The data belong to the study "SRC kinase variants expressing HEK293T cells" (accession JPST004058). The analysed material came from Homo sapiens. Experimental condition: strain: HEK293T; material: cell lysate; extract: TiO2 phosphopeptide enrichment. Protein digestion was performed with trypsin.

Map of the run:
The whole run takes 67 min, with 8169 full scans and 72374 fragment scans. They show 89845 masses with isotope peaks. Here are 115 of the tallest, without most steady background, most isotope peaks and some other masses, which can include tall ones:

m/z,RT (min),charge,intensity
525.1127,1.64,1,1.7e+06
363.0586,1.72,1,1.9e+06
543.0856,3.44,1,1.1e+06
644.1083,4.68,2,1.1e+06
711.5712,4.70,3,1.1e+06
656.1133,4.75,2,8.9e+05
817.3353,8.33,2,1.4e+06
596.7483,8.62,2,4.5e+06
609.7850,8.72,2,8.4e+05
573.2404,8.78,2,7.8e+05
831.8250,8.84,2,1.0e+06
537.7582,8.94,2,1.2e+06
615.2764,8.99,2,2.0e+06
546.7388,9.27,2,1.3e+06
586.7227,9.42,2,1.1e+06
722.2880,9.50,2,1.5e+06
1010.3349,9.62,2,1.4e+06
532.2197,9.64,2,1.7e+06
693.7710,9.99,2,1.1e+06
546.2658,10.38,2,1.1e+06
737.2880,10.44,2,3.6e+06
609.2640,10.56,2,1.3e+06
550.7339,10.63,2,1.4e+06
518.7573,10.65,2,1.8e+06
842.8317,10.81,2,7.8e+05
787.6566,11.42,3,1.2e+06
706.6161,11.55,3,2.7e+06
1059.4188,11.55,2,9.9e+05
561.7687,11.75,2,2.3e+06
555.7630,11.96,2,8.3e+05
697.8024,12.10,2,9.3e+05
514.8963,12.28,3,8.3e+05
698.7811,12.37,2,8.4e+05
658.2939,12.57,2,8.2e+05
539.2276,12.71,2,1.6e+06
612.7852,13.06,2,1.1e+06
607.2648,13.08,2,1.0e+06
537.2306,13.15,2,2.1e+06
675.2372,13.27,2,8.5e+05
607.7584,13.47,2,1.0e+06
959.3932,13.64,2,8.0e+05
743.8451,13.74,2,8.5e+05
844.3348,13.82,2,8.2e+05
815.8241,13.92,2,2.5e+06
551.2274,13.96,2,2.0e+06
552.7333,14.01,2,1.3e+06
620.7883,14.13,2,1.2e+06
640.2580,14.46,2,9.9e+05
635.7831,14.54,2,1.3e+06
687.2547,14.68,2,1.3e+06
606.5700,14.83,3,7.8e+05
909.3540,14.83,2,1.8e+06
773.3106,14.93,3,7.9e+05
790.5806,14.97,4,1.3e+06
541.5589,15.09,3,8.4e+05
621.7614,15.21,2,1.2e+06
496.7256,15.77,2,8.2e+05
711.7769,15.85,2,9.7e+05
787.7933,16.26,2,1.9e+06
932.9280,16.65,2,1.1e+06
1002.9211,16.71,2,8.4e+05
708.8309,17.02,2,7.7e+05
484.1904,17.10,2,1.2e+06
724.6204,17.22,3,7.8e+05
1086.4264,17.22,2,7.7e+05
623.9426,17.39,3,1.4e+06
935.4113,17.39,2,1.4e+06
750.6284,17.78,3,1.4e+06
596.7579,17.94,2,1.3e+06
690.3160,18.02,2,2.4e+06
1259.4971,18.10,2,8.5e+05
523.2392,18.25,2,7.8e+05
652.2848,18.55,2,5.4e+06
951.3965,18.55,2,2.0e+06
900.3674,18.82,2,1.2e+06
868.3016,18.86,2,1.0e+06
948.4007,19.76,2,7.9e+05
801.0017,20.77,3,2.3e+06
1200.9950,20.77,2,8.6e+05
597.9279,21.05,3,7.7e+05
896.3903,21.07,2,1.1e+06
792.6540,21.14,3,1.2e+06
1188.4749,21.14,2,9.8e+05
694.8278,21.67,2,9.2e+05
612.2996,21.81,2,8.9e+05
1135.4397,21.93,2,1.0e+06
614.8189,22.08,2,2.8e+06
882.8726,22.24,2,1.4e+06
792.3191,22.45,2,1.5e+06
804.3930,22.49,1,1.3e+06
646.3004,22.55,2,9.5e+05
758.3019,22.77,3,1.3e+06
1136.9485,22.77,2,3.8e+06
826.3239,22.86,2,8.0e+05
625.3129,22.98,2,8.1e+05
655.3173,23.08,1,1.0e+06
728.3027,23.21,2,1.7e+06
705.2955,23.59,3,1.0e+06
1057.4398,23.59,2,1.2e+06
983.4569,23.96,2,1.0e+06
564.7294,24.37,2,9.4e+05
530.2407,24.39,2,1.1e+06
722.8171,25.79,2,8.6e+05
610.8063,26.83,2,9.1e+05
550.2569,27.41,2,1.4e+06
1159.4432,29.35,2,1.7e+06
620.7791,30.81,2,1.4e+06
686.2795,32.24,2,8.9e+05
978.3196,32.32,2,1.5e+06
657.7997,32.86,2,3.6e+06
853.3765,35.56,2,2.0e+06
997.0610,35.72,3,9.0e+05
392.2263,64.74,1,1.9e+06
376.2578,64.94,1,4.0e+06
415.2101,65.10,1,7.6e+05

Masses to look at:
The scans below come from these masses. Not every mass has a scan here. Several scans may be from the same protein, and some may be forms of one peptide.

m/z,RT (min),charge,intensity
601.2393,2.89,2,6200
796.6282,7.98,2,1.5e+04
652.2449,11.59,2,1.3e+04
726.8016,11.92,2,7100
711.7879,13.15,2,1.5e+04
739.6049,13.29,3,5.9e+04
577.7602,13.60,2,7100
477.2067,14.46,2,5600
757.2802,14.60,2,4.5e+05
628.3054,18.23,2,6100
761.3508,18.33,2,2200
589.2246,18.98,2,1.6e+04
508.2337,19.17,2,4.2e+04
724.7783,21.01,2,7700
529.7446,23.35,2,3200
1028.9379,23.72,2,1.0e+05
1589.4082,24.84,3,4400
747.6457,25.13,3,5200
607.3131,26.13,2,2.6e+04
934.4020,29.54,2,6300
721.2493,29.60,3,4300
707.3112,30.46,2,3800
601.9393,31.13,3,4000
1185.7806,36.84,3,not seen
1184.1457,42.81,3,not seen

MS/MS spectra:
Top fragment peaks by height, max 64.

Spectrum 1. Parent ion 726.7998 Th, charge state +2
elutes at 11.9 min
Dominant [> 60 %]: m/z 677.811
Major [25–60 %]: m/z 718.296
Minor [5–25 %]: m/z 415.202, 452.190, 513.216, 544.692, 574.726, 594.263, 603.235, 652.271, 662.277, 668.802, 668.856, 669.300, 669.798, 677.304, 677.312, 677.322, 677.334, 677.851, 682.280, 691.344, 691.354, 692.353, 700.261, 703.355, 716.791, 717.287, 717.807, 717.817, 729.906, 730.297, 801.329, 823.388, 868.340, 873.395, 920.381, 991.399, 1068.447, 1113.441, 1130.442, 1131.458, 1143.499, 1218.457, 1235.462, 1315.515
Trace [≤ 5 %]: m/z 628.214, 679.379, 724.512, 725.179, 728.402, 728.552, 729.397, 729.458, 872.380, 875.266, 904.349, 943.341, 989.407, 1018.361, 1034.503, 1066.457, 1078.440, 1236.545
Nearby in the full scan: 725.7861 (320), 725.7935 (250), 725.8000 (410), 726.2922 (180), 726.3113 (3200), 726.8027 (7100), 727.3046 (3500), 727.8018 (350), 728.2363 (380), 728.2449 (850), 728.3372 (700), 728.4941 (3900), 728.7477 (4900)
Identified fragments: y5 at 730.297, y6 at 801.329, y7 at 872.380, y9 at 1130.442, y11 at 1315.515, b4 at 452.190, b6 at 652.271, b9 at 1018.361, y6-H3PO4 at 703.355, y9-NH3 at 1113.441, b9-H3PO4 at 920.381, parent-H3PO4²⁺ at 677.811, parent-H2O²⁺ at 717.807, parent-NH3²⁺ at 718.296
First choice: HGQEEAAQS[+79.9663]PYR
ID confidence: fairly confident
Competing matches: HGQEEAAQSPY[+79.9663]R (doubtful)
Same sequence; the site is what is uncertain.

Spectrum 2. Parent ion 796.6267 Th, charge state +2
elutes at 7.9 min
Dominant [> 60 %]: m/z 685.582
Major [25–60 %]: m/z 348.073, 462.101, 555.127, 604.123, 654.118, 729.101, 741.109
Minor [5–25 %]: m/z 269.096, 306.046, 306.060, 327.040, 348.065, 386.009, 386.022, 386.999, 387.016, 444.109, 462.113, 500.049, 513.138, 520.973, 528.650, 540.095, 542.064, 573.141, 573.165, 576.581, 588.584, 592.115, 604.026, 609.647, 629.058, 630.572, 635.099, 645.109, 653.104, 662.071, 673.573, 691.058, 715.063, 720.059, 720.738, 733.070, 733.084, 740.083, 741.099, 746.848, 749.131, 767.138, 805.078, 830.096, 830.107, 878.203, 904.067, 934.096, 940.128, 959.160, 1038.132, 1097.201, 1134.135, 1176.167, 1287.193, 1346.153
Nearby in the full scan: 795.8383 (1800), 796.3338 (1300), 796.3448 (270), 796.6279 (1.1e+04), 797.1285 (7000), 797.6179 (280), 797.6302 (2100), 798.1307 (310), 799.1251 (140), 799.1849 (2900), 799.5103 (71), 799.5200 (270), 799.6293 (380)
Identified fragments: nothing assigned
First choice: no confident match

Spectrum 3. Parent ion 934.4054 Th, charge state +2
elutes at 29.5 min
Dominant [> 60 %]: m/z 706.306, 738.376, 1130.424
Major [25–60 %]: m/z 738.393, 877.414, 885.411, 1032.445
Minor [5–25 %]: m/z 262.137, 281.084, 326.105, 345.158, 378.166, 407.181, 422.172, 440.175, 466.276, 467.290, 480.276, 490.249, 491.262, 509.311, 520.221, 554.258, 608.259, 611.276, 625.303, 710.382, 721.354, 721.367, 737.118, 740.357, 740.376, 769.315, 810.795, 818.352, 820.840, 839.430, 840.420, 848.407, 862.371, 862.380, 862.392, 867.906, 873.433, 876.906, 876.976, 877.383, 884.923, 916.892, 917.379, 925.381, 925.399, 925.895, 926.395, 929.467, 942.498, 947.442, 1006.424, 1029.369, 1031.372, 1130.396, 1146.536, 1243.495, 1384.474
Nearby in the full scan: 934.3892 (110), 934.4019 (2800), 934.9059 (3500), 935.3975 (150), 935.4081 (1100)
Identified fragments: y2 at 262.137, y4 at 490.249, y7 at 862.380, y8 at 1029.369, y9 at 1130.424, y10 at 1243.495, y12²⁺ at 706.306, y14²⁺ at 820.840, y15²⁺ at 877.383, b6 at 554.258, b7 at 625.303, b8 at 738.376, b9 at 839.430, b10 at 1006.424, y9-H3PO4 at 1032.445, b5-NH3 at 440.175, b7-NH3 at 608.259, b8-NH3 at 721.354, a8 at 710.382, parent-H3PO4²⁺ at 885.411, parent-H2O²⁺ at 925.399, parent-NH3²⁺ at 925.895, parent-NH3²⁺+i at 926.395
First choice: GGIDNPAITS[+79.9663]DQELDDK
ID confidence: confident

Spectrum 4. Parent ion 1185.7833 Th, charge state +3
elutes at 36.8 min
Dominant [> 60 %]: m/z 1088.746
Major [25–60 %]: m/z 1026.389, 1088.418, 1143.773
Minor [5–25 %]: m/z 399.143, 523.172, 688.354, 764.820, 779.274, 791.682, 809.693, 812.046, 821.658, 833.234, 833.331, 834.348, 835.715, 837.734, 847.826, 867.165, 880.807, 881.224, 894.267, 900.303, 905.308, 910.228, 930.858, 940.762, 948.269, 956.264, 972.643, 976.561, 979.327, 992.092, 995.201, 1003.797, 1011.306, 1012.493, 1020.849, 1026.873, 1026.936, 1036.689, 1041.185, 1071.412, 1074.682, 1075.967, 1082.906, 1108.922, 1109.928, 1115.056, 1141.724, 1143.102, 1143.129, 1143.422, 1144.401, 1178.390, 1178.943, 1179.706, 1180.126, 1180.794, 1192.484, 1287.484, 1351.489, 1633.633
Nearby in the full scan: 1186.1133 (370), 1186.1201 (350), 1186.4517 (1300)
Identified fragments: y9 at 1143.422, y17²⁺ at 1026.389, y20²⁺ at 1178.943, y28³⁺ at 1088.418, parent-NH3³⁺ at 1180.126, y28³⁺+i at 1088.746
First choice: [+42.0106]-SYPADDYESEAAYDPYAYPSDY[+79.9663]DMHTGDPK
ID confidence: tentative
Competing matches: [+42.0106]-SYPADDYESEAAYDPYAY[+79.9663]PSDYDMHTGDPK (doubtful)
Same sequence; the site is what is uncertain.

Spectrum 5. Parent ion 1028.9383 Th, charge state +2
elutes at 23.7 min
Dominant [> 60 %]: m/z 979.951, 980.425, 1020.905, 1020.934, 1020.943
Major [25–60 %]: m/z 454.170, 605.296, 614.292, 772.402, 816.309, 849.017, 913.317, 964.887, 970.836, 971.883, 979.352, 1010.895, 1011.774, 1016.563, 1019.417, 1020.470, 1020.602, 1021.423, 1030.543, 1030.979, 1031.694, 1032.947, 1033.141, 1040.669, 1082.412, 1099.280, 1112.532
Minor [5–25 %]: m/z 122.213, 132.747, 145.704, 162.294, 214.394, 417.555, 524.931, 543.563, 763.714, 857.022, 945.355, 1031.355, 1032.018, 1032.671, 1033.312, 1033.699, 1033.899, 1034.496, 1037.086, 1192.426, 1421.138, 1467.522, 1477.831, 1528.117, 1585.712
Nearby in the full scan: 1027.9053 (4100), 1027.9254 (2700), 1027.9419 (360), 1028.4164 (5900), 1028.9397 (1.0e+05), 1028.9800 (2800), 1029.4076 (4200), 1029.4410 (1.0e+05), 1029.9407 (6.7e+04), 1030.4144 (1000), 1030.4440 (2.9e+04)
Identified fragments: y10 at 1112.532, b4 at 454.170, b8 at 816.309, b9 at 945.355, y5-H2O at 605.296, y15-H2O at 1585.712, parent-H3PO4²⁺ at 979.951
First choice: NHSDSSTSESEVSSVS[+79.9663]PLK
ID confidence: tentative
Competing matches: NHSDSSTSESEVSS[+79.9663]VSPLK (doubtful); NHSDSSTSESEVS[+79.9663]SVSPLK (doubtful)
Same sequence; the site is what is uncertain.

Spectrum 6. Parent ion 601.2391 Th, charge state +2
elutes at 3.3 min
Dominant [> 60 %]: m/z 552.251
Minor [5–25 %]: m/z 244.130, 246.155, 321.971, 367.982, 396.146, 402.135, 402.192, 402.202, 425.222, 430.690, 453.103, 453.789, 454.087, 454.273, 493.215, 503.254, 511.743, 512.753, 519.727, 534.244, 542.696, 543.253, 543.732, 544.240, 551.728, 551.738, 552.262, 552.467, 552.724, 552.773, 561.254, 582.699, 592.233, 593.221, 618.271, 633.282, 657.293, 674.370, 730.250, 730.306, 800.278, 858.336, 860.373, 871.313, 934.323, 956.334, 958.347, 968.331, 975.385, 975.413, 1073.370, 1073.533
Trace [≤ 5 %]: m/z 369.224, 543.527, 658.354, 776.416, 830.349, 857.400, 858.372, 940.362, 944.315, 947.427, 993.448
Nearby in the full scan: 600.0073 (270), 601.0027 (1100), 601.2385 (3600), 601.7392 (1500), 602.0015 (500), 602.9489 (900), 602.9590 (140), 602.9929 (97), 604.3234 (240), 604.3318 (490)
Identified fragments: y2 at 246.155, y5 at 633.282, y6 at 800.278, y7 at 871.313, y8 at 958.347, y9 at 1073.370, b2 at 244.130, b4 at 402.202, b8 at 956.334, y8-H3PO4 at 860.373, y8-H3PO4²⁺ at 430.690, y9-H3PO4 at 975.413, b8-H3PO4 at 858.336, parent-H3PO4²⁺ at 552.251, parent-H2O²⁺ at 592.233
First choice: KDSAS[+79.9663]EEEAR
ID confidence: confident

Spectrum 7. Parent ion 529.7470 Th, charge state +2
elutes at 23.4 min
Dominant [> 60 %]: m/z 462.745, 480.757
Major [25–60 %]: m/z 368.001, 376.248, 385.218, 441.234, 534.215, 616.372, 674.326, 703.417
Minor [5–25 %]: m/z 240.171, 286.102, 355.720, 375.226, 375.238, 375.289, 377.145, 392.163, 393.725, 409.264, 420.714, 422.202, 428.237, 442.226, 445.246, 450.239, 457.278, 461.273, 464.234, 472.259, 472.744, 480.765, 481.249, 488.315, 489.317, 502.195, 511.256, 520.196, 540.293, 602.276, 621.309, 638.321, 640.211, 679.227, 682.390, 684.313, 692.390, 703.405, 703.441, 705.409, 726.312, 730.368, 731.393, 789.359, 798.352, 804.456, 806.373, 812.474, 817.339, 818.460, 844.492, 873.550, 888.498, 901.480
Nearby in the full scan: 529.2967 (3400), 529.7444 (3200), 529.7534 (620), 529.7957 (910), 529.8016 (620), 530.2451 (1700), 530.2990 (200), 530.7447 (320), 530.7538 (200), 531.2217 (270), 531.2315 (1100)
Identified fragments: y3 at 375.238, y4 at 488.315, y5 at 616.372, y6 at 703.405, y7 at 804.456, y7-H2O²⁺ at 393.725, parent-H3PO4²⁺ at 480.757
First choice: S[+79.9663]STSQISLR
ID confidence: tentative
Competing matches: SS[+79.9663]TSQISLR (tentative)
Same sequence; the site is what is uncertain.

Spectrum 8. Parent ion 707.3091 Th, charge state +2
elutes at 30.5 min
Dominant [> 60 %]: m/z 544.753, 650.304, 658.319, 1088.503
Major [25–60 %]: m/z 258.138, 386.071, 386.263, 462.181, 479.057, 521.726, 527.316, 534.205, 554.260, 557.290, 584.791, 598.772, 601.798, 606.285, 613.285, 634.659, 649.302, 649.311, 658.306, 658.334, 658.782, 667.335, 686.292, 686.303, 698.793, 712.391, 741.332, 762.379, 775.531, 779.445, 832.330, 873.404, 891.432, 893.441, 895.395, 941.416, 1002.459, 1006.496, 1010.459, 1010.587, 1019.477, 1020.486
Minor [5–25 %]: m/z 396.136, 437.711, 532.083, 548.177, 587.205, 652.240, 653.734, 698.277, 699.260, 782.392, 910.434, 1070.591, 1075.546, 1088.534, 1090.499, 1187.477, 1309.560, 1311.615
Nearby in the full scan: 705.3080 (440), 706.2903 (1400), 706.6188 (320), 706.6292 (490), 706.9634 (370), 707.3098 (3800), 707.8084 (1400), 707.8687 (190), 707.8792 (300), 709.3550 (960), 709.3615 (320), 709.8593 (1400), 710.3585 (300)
Identified fragments: y5 at 649.302, y6 at 762.379, y7 at 891.432, y8 at 1019.477, b5 at 652.240, y7-H2O at 873.404, y7-NH3²⁺ at 437.711, y8-NH3 at 1002.459, y9-H3PO4 at 1088.503, y9-H3PO4²⁺ at 544.753, b5-H3PO4 at 554.260, b6-H3PO4 at 667.335, parent-H3PO4²⁺ at 658.319, parent-NH3²⁺ at 698.793, y8+i at 1020.486
First choice: NIS[+79.9663]QELNMEQK
ID confidence: confident

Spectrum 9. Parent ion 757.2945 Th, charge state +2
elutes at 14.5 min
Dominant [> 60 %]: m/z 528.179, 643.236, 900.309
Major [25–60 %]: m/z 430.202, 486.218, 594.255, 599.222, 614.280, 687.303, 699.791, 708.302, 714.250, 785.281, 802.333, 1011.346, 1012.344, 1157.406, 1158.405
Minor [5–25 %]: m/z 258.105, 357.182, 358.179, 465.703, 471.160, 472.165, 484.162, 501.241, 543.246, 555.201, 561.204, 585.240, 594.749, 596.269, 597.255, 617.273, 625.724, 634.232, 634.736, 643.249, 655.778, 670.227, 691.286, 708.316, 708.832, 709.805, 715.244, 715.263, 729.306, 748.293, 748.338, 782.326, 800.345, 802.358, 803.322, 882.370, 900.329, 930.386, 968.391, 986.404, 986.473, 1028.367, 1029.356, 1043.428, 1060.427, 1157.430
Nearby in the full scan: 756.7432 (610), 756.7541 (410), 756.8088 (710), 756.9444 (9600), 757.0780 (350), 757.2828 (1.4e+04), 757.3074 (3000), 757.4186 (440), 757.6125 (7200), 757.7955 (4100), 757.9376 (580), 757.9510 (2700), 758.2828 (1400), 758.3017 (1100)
Identified fragments: y3 at 471.160, y4 at 528.179, y5 at 599.222, y6 at 714.250, y7 at 785.281, y8 at 900.309, y9 at 1028.367, y10 at 1157.406, y11²⁺ at 643.236, y12²⁺ at 699.791, b3 at 357.182, b4 at 486.218, b5 at 614.280, b6 at 729.306, b7 at 800.345, b9 at 986.404, b10 at 1043.428, y4-H3PO4 at 430.202, y5-H3PO4 at 501.241, y7-H3PO4 at 687.303, y8-H3PO4 at 802.333, y9-H3PO4 at 930.386, y9-NH3 at 1011.346, y9-H3PO4²⁺ at 465.703, y11-H3PO4²⁺ at 594.255, y11-H2O²⁺ at 634.232, b5-H2O at 596.269, b5-NH3 at 597.255, b7-H2O at 782.326, b9-H2O at 968.391, parent-H3PO4²⁺ at 708.302, parent-H2O²⁺ at 748.293, y11-H2O²⁺+i at 634.736, y9-NH3+i at 1012.344
First choice: DLQEQDADAGS[+79.9663]ER
ID confidence: confident

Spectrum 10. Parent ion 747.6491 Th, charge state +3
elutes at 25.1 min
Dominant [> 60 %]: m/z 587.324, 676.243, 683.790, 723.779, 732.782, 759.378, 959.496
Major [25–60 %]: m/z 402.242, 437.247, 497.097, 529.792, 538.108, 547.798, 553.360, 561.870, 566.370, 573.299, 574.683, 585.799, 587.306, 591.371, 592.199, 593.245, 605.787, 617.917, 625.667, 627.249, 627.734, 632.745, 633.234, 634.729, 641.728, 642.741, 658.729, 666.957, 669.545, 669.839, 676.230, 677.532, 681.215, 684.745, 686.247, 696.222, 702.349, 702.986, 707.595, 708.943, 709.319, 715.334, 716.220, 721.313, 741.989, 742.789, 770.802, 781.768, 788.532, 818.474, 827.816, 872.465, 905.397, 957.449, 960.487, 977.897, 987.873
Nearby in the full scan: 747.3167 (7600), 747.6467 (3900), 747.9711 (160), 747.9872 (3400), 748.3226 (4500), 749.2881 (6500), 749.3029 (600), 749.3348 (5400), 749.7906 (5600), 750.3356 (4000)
Identified fragments: y3 at 402.242, y5 at 587.324, y6 at 702.349, y7 at 759.378, y8 at 872.465, y9 at 959.496, y10²⁺ at 529.792, y11²⁺ at 573.299, b12²⁺ at 592.199, b13²⁺ at 641.728, b17²⁺ at 827.816, b14-H2O²⁺ at 676.243, b15-H2O²⁺ at 732.782, b16-H3PO4²⁺ at 721.313, parent-NH3³⁺ at 741.989
First choice: S[+79.9663]SGGSEHSTEGSVSLGDGQLNR
ID confidence: doubtful
Competing matches: SSGGS[+79.9663]EHSTEGSVSLGDGQLNR (doubtful); SS[+79.9663]GGSEHSTEGSVSLGDGQLNR (doubtful); SSGGSEHS[+79.9663]TEGSVSLGDGQLNR (doubtful)
Same sequence; the site is what is uncertain.

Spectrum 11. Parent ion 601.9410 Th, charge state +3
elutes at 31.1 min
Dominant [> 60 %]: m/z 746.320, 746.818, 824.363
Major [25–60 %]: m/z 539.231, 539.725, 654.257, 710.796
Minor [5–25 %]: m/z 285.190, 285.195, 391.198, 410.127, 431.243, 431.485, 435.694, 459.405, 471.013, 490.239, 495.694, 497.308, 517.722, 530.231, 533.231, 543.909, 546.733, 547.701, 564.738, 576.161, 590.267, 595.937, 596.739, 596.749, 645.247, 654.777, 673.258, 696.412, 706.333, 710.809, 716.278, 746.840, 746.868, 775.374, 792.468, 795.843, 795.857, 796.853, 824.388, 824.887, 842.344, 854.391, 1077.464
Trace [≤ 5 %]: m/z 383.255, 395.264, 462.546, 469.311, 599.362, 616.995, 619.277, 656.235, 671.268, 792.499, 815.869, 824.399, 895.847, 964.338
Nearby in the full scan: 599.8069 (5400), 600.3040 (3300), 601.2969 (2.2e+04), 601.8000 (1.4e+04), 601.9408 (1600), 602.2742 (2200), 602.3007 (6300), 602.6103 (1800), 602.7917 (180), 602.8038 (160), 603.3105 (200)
Identified fragments: y7 at 1077.464, y7²⁺ at 539.231, y8²⁺ at 596.739, y9²⁺ at 654.257, y10²⁺ at 710.796, y11²⁺ at 746.320, y12²⁺ at 795.857, y13²⁺ at 824.363, b6 at 497.308, b9 at 824.399, y4-NH3 at 671.268, y7-H2O²⁺ at 530.231, y9-H2O²⁺ at 645.247, a6 at 469.311, parent-H2O³⁺ at 595.937, y11²⁺+i at 746.818
First choice: GVGVALDDPYENY[+79.9663]RR
ID confidence: leaning
Competing matches: GVGVALDDPY[+79.9663]ENYRR (doubtful)
Same sequence; the site is what is uncertain.

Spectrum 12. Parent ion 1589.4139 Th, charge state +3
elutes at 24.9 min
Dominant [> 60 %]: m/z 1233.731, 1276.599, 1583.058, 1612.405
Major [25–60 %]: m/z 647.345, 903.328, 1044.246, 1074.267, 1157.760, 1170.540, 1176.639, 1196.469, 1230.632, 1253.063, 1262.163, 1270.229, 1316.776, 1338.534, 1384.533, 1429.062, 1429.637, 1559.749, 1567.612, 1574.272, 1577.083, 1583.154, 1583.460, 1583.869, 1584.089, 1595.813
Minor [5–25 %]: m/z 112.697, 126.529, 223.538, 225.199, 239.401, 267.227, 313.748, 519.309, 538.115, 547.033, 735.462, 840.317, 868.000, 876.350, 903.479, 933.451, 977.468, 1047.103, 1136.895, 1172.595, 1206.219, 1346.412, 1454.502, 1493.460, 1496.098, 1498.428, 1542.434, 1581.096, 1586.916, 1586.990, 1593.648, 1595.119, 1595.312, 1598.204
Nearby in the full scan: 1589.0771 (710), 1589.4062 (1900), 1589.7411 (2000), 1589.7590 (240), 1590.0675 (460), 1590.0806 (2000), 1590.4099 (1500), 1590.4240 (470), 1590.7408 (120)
Identified fragments: nothing assigned
First choice: unassigned

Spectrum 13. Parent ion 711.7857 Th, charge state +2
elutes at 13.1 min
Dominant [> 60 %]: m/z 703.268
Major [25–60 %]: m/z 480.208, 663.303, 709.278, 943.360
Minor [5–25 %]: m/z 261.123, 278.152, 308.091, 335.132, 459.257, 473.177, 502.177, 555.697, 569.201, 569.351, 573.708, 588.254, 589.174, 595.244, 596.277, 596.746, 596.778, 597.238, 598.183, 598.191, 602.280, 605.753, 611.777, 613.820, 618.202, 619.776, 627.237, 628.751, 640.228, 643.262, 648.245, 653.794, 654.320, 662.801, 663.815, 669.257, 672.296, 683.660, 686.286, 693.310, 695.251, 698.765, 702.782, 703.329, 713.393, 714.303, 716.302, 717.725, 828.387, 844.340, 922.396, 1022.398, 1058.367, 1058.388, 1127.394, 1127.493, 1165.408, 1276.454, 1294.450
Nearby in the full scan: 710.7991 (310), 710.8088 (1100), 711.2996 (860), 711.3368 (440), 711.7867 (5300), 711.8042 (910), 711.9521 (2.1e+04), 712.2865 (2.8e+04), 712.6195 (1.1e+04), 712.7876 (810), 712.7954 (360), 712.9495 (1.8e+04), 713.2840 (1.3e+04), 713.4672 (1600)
Identified fragments: y2 at 278.152, y4 at 480.208, y5 at 595.244, y6 at 709.278, y8 at 922.396, y9 at 1165.408, y10 at 1294.450, b7 at 943.360, b8 at 1058.388, b10 at 1276.454, y2-NH3 at 261.123, b4-NH3 at 598.191, b9-H2O at 1127.394, a3 at 473.177, parent-H3PO4²⁺ at 662.801, parent-H2O²⁺ at 702.782, parent-NH3²⁺ at 703.268
First choice: KEY[+79.9663]NVNDDSMK
ID confidence: confident

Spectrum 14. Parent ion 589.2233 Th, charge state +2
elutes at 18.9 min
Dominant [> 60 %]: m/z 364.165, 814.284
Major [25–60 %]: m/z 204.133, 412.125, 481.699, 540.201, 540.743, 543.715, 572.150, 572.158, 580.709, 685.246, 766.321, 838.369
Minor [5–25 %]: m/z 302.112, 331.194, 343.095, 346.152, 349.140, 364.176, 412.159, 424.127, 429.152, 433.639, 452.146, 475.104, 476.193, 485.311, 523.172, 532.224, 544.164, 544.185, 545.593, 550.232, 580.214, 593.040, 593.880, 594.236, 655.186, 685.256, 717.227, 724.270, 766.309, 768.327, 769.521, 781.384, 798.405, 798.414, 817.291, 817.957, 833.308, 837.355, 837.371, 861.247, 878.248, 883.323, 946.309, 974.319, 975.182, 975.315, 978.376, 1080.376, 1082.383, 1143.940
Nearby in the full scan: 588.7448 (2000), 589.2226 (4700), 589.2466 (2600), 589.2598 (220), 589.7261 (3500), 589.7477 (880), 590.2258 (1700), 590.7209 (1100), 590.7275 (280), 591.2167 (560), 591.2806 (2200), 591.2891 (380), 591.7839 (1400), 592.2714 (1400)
Identified fragments: y2 at 204.133, y3 at 364.165, y6 at 766.321, y7 at 837.355, y8 at 1080.376, b3 at 412.125, b4 at 572.158, b5 at 685.246, b6 at 814.284, b7 at 974.319, y3-H2O at 346.152, a4 at 544.164, parent-H2O²⁺ at 580.214, parent-NH3²⁺ at 580.709, Y[+79.9663]AC[+57.0215] internal at 475.104, b7+i at 975.315
First choice: PY[+79.9663]AC[+57.0215]LEC[+57.0215]GK
ID confidence: confident

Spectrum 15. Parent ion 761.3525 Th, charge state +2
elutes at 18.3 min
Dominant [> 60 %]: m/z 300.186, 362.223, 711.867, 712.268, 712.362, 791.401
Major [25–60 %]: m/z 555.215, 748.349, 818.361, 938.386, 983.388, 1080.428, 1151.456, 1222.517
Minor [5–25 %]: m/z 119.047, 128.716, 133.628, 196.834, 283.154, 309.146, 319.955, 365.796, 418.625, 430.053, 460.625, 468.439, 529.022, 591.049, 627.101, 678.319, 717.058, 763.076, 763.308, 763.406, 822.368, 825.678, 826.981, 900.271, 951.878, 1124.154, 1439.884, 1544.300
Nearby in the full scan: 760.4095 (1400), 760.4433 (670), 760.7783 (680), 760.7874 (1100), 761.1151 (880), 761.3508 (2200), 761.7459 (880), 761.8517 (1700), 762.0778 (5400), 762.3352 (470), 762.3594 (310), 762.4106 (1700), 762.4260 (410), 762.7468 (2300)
Identified fragments: y9 at 983.388, y10 at 1080.428, y11 at 1151.456, y12 at 1222.517, b3 at 300.186, b8 at 763.406, y8-H3PO4 at 748.349, parent-H3PO4²⁺ at 712.362
First choice: SLVAAPHSSSSSPS[+79.9663]K
ID confidence: doubtful
Competing matches: SLVAAPHSSSSS[+79.9663]PSK (doubtful); SLVAAPHSSS[+79.9663]SSPSK (doubtful); SLVAAPHSS[+79.9663]SSSPSK (doubtful)
Same sequence; the site is what is uncertain.

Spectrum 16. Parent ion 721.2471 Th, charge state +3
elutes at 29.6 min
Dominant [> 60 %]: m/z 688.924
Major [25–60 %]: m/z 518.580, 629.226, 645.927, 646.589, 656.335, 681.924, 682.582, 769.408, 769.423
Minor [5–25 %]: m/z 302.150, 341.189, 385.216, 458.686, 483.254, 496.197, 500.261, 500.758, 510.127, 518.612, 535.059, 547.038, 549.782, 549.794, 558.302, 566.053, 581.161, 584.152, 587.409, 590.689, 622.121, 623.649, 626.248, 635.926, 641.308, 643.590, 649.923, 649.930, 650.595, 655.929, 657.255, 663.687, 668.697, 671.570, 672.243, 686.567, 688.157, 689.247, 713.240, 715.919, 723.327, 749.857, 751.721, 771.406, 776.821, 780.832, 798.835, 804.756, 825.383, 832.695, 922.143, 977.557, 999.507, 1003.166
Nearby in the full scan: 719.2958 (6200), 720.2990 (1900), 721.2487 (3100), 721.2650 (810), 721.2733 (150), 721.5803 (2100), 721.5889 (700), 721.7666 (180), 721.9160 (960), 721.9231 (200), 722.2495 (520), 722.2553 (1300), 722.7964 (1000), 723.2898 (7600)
Identified fragments: nothing assigned
First choice: no confident match

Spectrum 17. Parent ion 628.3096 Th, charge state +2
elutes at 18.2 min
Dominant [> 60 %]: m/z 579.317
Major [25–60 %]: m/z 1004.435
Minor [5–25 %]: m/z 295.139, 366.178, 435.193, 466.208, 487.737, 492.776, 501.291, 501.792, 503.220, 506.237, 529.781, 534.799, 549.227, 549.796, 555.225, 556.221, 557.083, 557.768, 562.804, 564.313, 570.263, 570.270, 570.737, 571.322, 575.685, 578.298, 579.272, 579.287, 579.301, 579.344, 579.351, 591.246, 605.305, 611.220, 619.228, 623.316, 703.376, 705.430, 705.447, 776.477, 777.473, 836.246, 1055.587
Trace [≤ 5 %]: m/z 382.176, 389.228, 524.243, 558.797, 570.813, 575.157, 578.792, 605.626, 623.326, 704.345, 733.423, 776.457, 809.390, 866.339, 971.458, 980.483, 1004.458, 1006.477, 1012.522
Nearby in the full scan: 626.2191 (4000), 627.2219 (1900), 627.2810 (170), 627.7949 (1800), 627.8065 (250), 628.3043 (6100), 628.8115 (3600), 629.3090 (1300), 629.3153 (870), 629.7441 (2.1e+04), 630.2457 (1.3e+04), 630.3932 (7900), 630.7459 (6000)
Identified fragments: y6 at 705.430, y7 at 776.457, y9²⁺ at 501.291, y9-NH3²⁺ at 492.776, b4-H3PO4 at 382.176, b6-H3PO4 at 524.243, b7-H3PO4 at 623.316, parent-H3PO4²⁺ at 579.317, PQAAVP internal at 564.313, y9²⁺+i at 501.792
First choice: S[+79.9663]SPQAAVPYKK
ID confidence: tentative
Competing matches: SS[+79.9663]PQAAVPYKK (tentative)
Same sequence; the site is what is uncertain.

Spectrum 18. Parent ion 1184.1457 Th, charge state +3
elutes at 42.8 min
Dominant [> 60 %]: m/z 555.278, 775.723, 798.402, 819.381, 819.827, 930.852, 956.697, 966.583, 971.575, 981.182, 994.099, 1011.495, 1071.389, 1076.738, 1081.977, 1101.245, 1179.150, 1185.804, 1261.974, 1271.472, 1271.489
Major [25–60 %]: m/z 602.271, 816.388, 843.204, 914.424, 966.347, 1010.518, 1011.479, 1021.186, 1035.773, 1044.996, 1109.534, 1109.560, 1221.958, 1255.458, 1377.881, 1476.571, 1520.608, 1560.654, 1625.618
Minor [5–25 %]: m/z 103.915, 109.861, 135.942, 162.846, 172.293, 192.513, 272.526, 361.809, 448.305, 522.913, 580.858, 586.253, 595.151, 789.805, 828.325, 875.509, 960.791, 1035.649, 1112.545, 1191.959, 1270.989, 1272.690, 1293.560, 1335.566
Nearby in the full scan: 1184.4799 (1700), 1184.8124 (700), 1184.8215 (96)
Identified fragments: y6 at 602.271, y8 at 798.402, y11 at 1109.560, y11²⁺ at 555.278
First choice: TDPAS[+79.9663]LETGQDSEDDSGEPEDWVPDPVDADPGK
ID confidence: doubtful
Competing matches: T[+79.9663]DPASLETGQDSEDDSGEPEDWVPDPVDADPGK (doubtful); TDPASLET[+79.9663]GQDSEDDSGEPEDWVPDPVDADPGK (doubtful); TDPASLETGQDS[+79.9663]EDDSGEPEDWVPDPVDADPGK (doubtful)
Same sequence; the site is what is uncertain.

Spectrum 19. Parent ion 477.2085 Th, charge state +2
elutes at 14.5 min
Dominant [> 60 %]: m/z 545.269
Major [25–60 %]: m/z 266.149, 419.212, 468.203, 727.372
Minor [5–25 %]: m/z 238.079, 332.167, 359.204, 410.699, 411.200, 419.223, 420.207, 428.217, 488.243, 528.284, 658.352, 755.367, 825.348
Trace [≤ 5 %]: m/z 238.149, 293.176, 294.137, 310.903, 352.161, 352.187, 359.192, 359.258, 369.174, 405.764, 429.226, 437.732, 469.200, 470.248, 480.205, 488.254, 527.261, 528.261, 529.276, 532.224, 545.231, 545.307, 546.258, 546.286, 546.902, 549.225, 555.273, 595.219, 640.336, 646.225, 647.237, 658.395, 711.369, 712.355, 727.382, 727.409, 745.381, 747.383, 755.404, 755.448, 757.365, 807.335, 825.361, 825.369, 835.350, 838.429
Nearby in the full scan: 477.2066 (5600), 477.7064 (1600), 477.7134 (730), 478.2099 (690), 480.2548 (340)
Identified fragments: y3 at 359.204, y4 at 488.243, y5 at 545.269, y6 at 658.352, y7 at 825.348, b5 at 595.219, y5-H2O at 527.261, y6-H2O at 640.336, y7-H3PO4 at 727.372, y7-H2O at 807.335, parent-H3PO4²⁺ at 428.217, parent-H2O²⁺ at 468.203
First choice: QS[+79.9663]LGESPR
ID confidence: confident

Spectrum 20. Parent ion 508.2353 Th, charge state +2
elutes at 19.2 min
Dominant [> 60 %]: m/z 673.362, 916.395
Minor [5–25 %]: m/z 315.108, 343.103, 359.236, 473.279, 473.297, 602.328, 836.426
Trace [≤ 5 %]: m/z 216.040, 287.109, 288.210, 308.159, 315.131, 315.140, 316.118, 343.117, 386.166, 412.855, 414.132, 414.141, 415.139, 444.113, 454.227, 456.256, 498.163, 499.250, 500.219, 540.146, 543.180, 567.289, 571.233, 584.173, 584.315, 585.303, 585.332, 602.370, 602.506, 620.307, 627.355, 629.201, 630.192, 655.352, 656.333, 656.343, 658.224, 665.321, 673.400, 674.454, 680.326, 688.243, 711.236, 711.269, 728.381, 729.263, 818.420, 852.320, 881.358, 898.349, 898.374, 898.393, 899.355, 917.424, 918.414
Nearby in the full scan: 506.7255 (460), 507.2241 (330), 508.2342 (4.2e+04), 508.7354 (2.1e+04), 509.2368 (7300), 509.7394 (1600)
Identified fragments: y3 at 359.236, y4 at 473.279, y5 at 602.328, y6 at 673.362, y7 at 916.395, b2 at 343.103, b3 at 414.141, b4 at 543.180, y4-NH3 at 456.256, y5-H2O at 584.315, y5-NH3 at 585.303, y6-H2O at 655.352, y6-NH3 at 656.333, y7-H2O at 898.374, y7-NH3 at 899.355, b6-NH3 at 711.236, a2 at 315.108, AEN internal at 315.131, AENA internal at 386.166, Y[+79.9663]AE internal at 444.113, Y(ph) immonium at 216.040
First choice: VY[+79.9663]AENAIR
ID confidence: confident

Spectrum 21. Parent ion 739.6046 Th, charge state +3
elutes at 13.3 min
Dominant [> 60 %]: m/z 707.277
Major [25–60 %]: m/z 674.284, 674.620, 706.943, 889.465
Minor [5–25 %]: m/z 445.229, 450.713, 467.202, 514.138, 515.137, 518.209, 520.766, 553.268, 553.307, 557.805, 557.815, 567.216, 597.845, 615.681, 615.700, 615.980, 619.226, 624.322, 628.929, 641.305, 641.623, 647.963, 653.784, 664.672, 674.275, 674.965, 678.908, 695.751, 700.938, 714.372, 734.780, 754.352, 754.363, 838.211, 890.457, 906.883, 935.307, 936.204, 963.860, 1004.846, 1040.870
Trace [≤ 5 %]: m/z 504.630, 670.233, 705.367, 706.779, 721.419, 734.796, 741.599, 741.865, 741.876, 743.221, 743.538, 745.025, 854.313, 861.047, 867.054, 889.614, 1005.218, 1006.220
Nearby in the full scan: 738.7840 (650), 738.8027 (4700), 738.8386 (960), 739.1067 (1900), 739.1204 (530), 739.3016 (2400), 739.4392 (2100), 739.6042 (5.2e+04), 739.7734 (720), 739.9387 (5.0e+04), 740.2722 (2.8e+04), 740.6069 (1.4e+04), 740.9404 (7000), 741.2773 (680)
Identified fragments: nothing assigned
First choice: not identified

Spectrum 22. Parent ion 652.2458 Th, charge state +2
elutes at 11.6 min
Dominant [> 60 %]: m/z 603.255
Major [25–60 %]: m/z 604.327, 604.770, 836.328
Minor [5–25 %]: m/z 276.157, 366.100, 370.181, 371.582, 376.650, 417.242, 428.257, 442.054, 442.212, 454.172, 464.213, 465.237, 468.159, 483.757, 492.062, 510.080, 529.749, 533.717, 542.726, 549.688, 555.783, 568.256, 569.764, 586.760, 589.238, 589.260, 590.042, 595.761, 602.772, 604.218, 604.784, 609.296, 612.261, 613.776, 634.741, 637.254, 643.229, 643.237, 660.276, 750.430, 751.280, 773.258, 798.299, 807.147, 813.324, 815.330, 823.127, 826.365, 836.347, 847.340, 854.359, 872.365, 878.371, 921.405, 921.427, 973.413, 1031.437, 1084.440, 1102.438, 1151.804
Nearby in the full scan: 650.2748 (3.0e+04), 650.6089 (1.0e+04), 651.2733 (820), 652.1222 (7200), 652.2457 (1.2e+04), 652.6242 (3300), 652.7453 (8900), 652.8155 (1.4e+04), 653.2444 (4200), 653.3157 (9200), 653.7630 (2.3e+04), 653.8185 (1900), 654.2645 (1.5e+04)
Identified fragments: y7 at 836.328, b4 at 468.159, b7 at 751.280, b4-H3PO4 at 370.181, b8-H3PO4 at 813.324, parent-H3PO4²⁺ at 603.255, parent-H2O²⁺ at 643.237
First choice: GSRS[+79.9663]PDAC[+57.0215]MDK
ID confidence: leaning
Competing matches: GS[+79.9663]RSPDAC[+57.0215]MDK (doubtful)
Same sequence; the site is what is uncertain.

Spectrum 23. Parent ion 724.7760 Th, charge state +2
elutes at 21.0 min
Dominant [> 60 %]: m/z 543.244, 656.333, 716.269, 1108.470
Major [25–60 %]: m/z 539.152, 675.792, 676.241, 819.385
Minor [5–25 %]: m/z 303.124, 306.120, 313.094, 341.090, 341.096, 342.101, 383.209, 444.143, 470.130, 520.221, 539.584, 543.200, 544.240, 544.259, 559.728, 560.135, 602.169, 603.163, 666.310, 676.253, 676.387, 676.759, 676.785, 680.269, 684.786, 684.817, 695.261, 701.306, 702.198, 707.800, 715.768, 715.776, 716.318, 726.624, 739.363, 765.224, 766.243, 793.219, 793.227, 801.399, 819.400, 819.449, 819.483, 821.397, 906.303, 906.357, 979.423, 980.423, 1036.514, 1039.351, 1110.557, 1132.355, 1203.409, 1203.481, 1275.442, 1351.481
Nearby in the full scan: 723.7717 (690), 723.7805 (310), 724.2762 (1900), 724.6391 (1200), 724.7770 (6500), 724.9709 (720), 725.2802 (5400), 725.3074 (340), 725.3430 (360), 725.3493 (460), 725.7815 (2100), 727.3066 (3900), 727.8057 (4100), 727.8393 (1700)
Identified fragments: y3 at 383.209, y4 at 543.244, y5 at 656.333, y6 at 819.400, y7 at 979.423, y8 at 1108.470, y9 at 1351.481, y9²⁺ at 676.253, b2 at 341.090, b3 at 470.130, b5 at 793.227, b6 at 906.303, b8 at 1203.409, a2 at 313.094, parent-H3PO4²⁺ at 675.792, parent-H2O²⁺ at 715.776, parent-NH3²⁺ at 716.269, y9²⁺+i at 676.759
First choice: PY[+79.9663]EC[+57.0215]YIC[+57.0215]HAR
ID confidence: confident

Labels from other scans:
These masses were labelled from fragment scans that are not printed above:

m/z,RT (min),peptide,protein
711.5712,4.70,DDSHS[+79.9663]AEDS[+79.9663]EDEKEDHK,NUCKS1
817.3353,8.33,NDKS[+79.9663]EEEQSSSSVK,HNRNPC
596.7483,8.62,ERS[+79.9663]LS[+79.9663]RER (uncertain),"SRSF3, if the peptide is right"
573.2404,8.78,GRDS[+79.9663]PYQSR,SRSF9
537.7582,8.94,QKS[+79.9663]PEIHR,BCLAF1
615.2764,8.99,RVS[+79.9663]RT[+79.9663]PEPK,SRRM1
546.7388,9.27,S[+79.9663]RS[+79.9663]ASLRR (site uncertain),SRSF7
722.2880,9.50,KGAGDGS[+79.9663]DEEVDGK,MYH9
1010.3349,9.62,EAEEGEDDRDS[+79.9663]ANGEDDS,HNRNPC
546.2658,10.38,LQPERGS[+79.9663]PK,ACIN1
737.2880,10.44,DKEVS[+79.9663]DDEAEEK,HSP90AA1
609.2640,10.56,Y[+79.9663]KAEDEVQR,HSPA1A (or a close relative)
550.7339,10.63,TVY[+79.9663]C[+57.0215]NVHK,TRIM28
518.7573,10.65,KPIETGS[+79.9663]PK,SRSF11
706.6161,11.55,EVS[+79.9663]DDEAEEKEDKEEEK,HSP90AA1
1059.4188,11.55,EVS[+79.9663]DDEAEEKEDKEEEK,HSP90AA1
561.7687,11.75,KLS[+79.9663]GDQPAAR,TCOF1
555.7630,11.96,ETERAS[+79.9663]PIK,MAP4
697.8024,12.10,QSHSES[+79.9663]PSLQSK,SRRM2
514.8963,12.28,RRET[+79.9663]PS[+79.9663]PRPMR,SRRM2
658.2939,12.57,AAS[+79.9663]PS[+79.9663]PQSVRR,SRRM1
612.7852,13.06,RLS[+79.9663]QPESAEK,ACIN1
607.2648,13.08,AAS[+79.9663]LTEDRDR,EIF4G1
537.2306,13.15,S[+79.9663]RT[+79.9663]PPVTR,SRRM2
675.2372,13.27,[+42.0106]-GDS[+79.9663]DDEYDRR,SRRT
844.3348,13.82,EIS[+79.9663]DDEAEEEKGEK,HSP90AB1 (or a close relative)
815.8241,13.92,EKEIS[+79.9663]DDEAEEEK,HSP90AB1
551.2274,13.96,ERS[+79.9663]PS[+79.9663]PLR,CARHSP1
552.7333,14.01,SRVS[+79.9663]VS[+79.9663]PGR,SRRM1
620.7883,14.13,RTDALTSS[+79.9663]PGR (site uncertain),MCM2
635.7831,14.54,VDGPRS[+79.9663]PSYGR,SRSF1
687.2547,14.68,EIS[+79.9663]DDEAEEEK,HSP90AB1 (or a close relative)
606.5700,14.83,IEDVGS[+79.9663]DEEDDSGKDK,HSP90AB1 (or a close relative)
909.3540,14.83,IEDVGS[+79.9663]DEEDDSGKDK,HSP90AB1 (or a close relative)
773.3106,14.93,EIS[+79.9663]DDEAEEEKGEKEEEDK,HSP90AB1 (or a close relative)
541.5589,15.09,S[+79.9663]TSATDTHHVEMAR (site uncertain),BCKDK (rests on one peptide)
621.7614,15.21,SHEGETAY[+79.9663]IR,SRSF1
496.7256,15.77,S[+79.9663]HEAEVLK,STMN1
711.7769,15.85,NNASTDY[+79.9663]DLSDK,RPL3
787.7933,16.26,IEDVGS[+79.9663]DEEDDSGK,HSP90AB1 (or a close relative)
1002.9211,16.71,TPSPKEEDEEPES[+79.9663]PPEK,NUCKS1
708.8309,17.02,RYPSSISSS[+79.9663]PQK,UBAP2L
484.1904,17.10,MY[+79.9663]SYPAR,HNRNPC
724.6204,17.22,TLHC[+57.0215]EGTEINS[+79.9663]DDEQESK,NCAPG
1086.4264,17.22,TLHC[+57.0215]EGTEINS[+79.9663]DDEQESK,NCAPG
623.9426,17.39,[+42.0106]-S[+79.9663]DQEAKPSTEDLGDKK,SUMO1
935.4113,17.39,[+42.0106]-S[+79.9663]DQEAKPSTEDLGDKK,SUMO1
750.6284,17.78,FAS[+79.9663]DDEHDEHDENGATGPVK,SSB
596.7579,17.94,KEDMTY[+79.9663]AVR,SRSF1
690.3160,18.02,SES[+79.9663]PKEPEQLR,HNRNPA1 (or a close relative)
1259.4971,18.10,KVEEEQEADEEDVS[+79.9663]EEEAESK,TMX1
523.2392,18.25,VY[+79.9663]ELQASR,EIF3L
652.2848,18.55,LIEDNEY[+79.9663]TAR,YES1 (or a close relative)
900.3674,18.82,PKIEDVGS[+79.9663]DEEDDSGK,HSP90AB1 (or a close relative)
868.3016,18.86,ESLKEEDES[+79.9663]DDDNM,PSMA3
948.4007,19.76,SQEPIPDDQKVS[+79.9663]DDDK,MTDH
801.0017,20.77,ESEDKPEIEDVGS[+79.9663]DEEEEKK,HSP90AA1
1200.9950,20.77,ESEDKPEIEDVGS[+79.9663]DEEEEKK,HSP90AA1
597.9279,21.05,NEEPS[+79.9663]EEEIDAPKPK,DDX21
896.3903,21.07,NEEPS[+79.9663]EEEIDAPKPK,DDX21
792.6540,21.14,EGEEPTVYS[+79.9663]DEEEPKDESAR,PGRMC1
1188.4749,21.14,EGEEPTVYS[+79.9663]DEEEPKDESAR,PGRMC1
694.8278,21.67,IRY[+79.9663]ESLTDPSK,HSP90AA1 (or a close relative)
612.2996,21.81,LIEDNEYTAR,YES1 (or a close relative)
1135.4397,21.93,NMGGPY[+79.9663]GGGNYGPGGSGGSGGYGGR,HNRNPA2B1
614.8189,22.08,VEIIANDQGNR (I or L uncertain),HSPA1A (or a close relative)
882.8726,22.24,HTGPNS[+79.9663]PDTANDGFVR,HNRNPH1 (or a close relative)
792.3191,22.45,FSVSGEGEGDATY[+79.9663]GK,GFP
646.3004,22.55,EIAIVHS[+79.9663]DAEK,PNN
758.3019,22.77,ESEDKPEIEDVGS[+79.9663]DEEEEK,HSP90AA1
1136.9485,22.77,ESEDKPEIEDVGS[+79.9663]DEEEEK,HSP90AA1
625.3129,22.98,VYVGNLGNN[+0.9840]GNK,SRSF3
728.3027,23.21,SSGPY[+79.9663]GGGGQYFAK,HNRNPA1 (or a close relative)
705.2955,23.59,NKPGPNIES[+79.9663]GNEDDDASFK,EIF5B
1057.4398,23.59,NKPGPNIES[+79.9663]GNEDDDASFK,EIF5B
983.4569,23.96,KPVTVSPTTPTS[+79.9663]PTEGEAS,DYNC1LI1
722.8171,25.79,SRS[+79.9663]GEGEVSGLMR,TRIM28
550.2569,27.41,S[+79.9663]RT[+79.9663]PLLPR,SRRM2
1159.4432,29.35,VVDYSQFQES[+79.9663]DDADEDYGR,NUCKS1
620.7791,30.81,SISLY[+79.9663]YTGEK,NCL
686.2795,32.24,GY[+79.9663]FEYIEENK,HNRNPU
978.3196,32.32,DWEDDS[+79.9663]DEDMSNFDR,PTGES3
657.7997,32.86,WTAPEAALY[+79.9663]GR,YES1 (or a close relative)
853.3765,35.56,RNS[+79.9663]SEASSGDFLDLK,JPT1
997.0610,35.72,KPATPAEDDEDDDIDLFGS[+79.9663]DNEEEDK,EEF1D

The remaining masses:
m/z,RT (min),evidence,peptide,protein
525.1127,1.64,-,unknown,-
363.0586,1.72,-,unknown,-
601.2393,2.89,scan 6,KDSAS[+79.9663]EEEAR,LYAR
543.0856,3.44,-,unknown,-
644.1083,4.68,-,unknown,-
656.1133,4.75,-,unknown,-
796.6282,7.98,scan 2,unknown,-
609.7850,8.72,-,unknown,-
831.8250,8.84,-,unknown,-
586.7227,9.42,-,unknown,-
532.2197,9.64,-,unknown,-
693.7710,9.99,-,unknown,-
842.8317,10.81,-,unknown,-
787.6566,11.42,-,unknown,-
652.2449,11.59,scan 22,GSRS[+79.9663]PDAC[+57.0215]MDK (site uncertain),BDP1
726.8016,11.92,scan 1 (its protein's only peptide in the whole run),HGQEEAAQS[+79.9663]PYR (site uncertain),FBXO6 (rests on one peptide)
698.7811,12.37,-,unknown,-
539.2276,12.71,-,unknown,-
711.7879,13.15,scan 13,KEY[+79.9663]NVNDDSMK,HLTF
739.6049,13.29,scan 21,unknown,-
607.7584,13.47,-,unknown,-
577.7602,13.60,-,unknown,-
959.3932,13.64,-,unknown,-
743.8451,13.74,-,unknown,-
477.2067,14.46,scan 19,QS[+79.9663]LGESPR,ABLIM1
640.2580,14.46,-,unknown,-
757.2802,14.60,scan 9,DLQEQDADAGS[+79.9663]ER,DHX57
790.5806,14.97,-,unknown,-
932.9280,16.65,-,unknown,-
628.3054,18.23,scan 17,S[+79.9663]SPQAAVPYKK (site uncertain),ADNP
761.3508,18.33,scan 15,SLVAAPHSSSSSPS[+79.9663]K (only a guess),"GAPVD1 (or a close relative), if the peptide is right"
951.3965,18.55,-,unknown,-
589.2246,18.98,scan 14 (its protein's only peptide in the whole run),PY[+79.9663]AC[+57.0215]LEC[+57.0215]GK,ZNF787 (rests on one peptide)
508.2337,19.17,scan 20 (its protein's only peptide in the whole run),VY[+79.9663]AENAIR,CHMP1A (rests on one peptide)
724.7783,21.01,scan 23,PY[+79.9663]EC[+57.0215]YIC[+57.0215]HAR,CTCF
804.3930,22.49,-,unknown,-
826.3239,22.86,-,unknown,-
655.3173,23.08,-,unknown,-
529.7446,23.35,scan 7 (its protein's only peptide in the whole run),S[+79.9663]STSQISLR (site uncertain),PCNX1 (rests on one peptide)
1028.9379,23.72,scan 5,NHSDSSTSESEVSSVS[+79.9663]PLK (only a guess),"PPP4R2, if the peptide is right"
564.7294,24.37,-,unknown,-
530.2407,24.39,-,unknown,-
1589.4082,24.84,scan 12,unknown,-
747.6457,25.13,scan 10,S[+79.9663]SGGSEHSTEGSVSLGDGQLNR (only a guess),"LARP4, if the peptide is right"
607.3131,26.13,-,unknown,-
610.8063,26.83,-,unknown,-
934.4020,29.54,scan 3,GGIDNPAITS[+79.9663]DQELDDK,ARHGAP5
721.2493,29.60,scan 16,unknown,-
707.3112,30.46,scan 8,NIS[+79.9663]QELNMEQK,PHF14
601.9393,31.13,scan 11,GVGVALDDPYENY[+79.9663]RR (site uncertain),CHERP
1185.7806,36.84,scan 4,[+42.0106]-SYPADDYESEAAYDPYAYPSDY[+79.9663]DMHTGDPK (only a guess),"EIF3L, if the peptide is right"
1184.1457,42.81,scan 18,TDPAS[+79.9663]LETGQDSEDDSGEPEDWVPDPVDADPGK (only a guess),"ANAPC2, if the peptide is right"
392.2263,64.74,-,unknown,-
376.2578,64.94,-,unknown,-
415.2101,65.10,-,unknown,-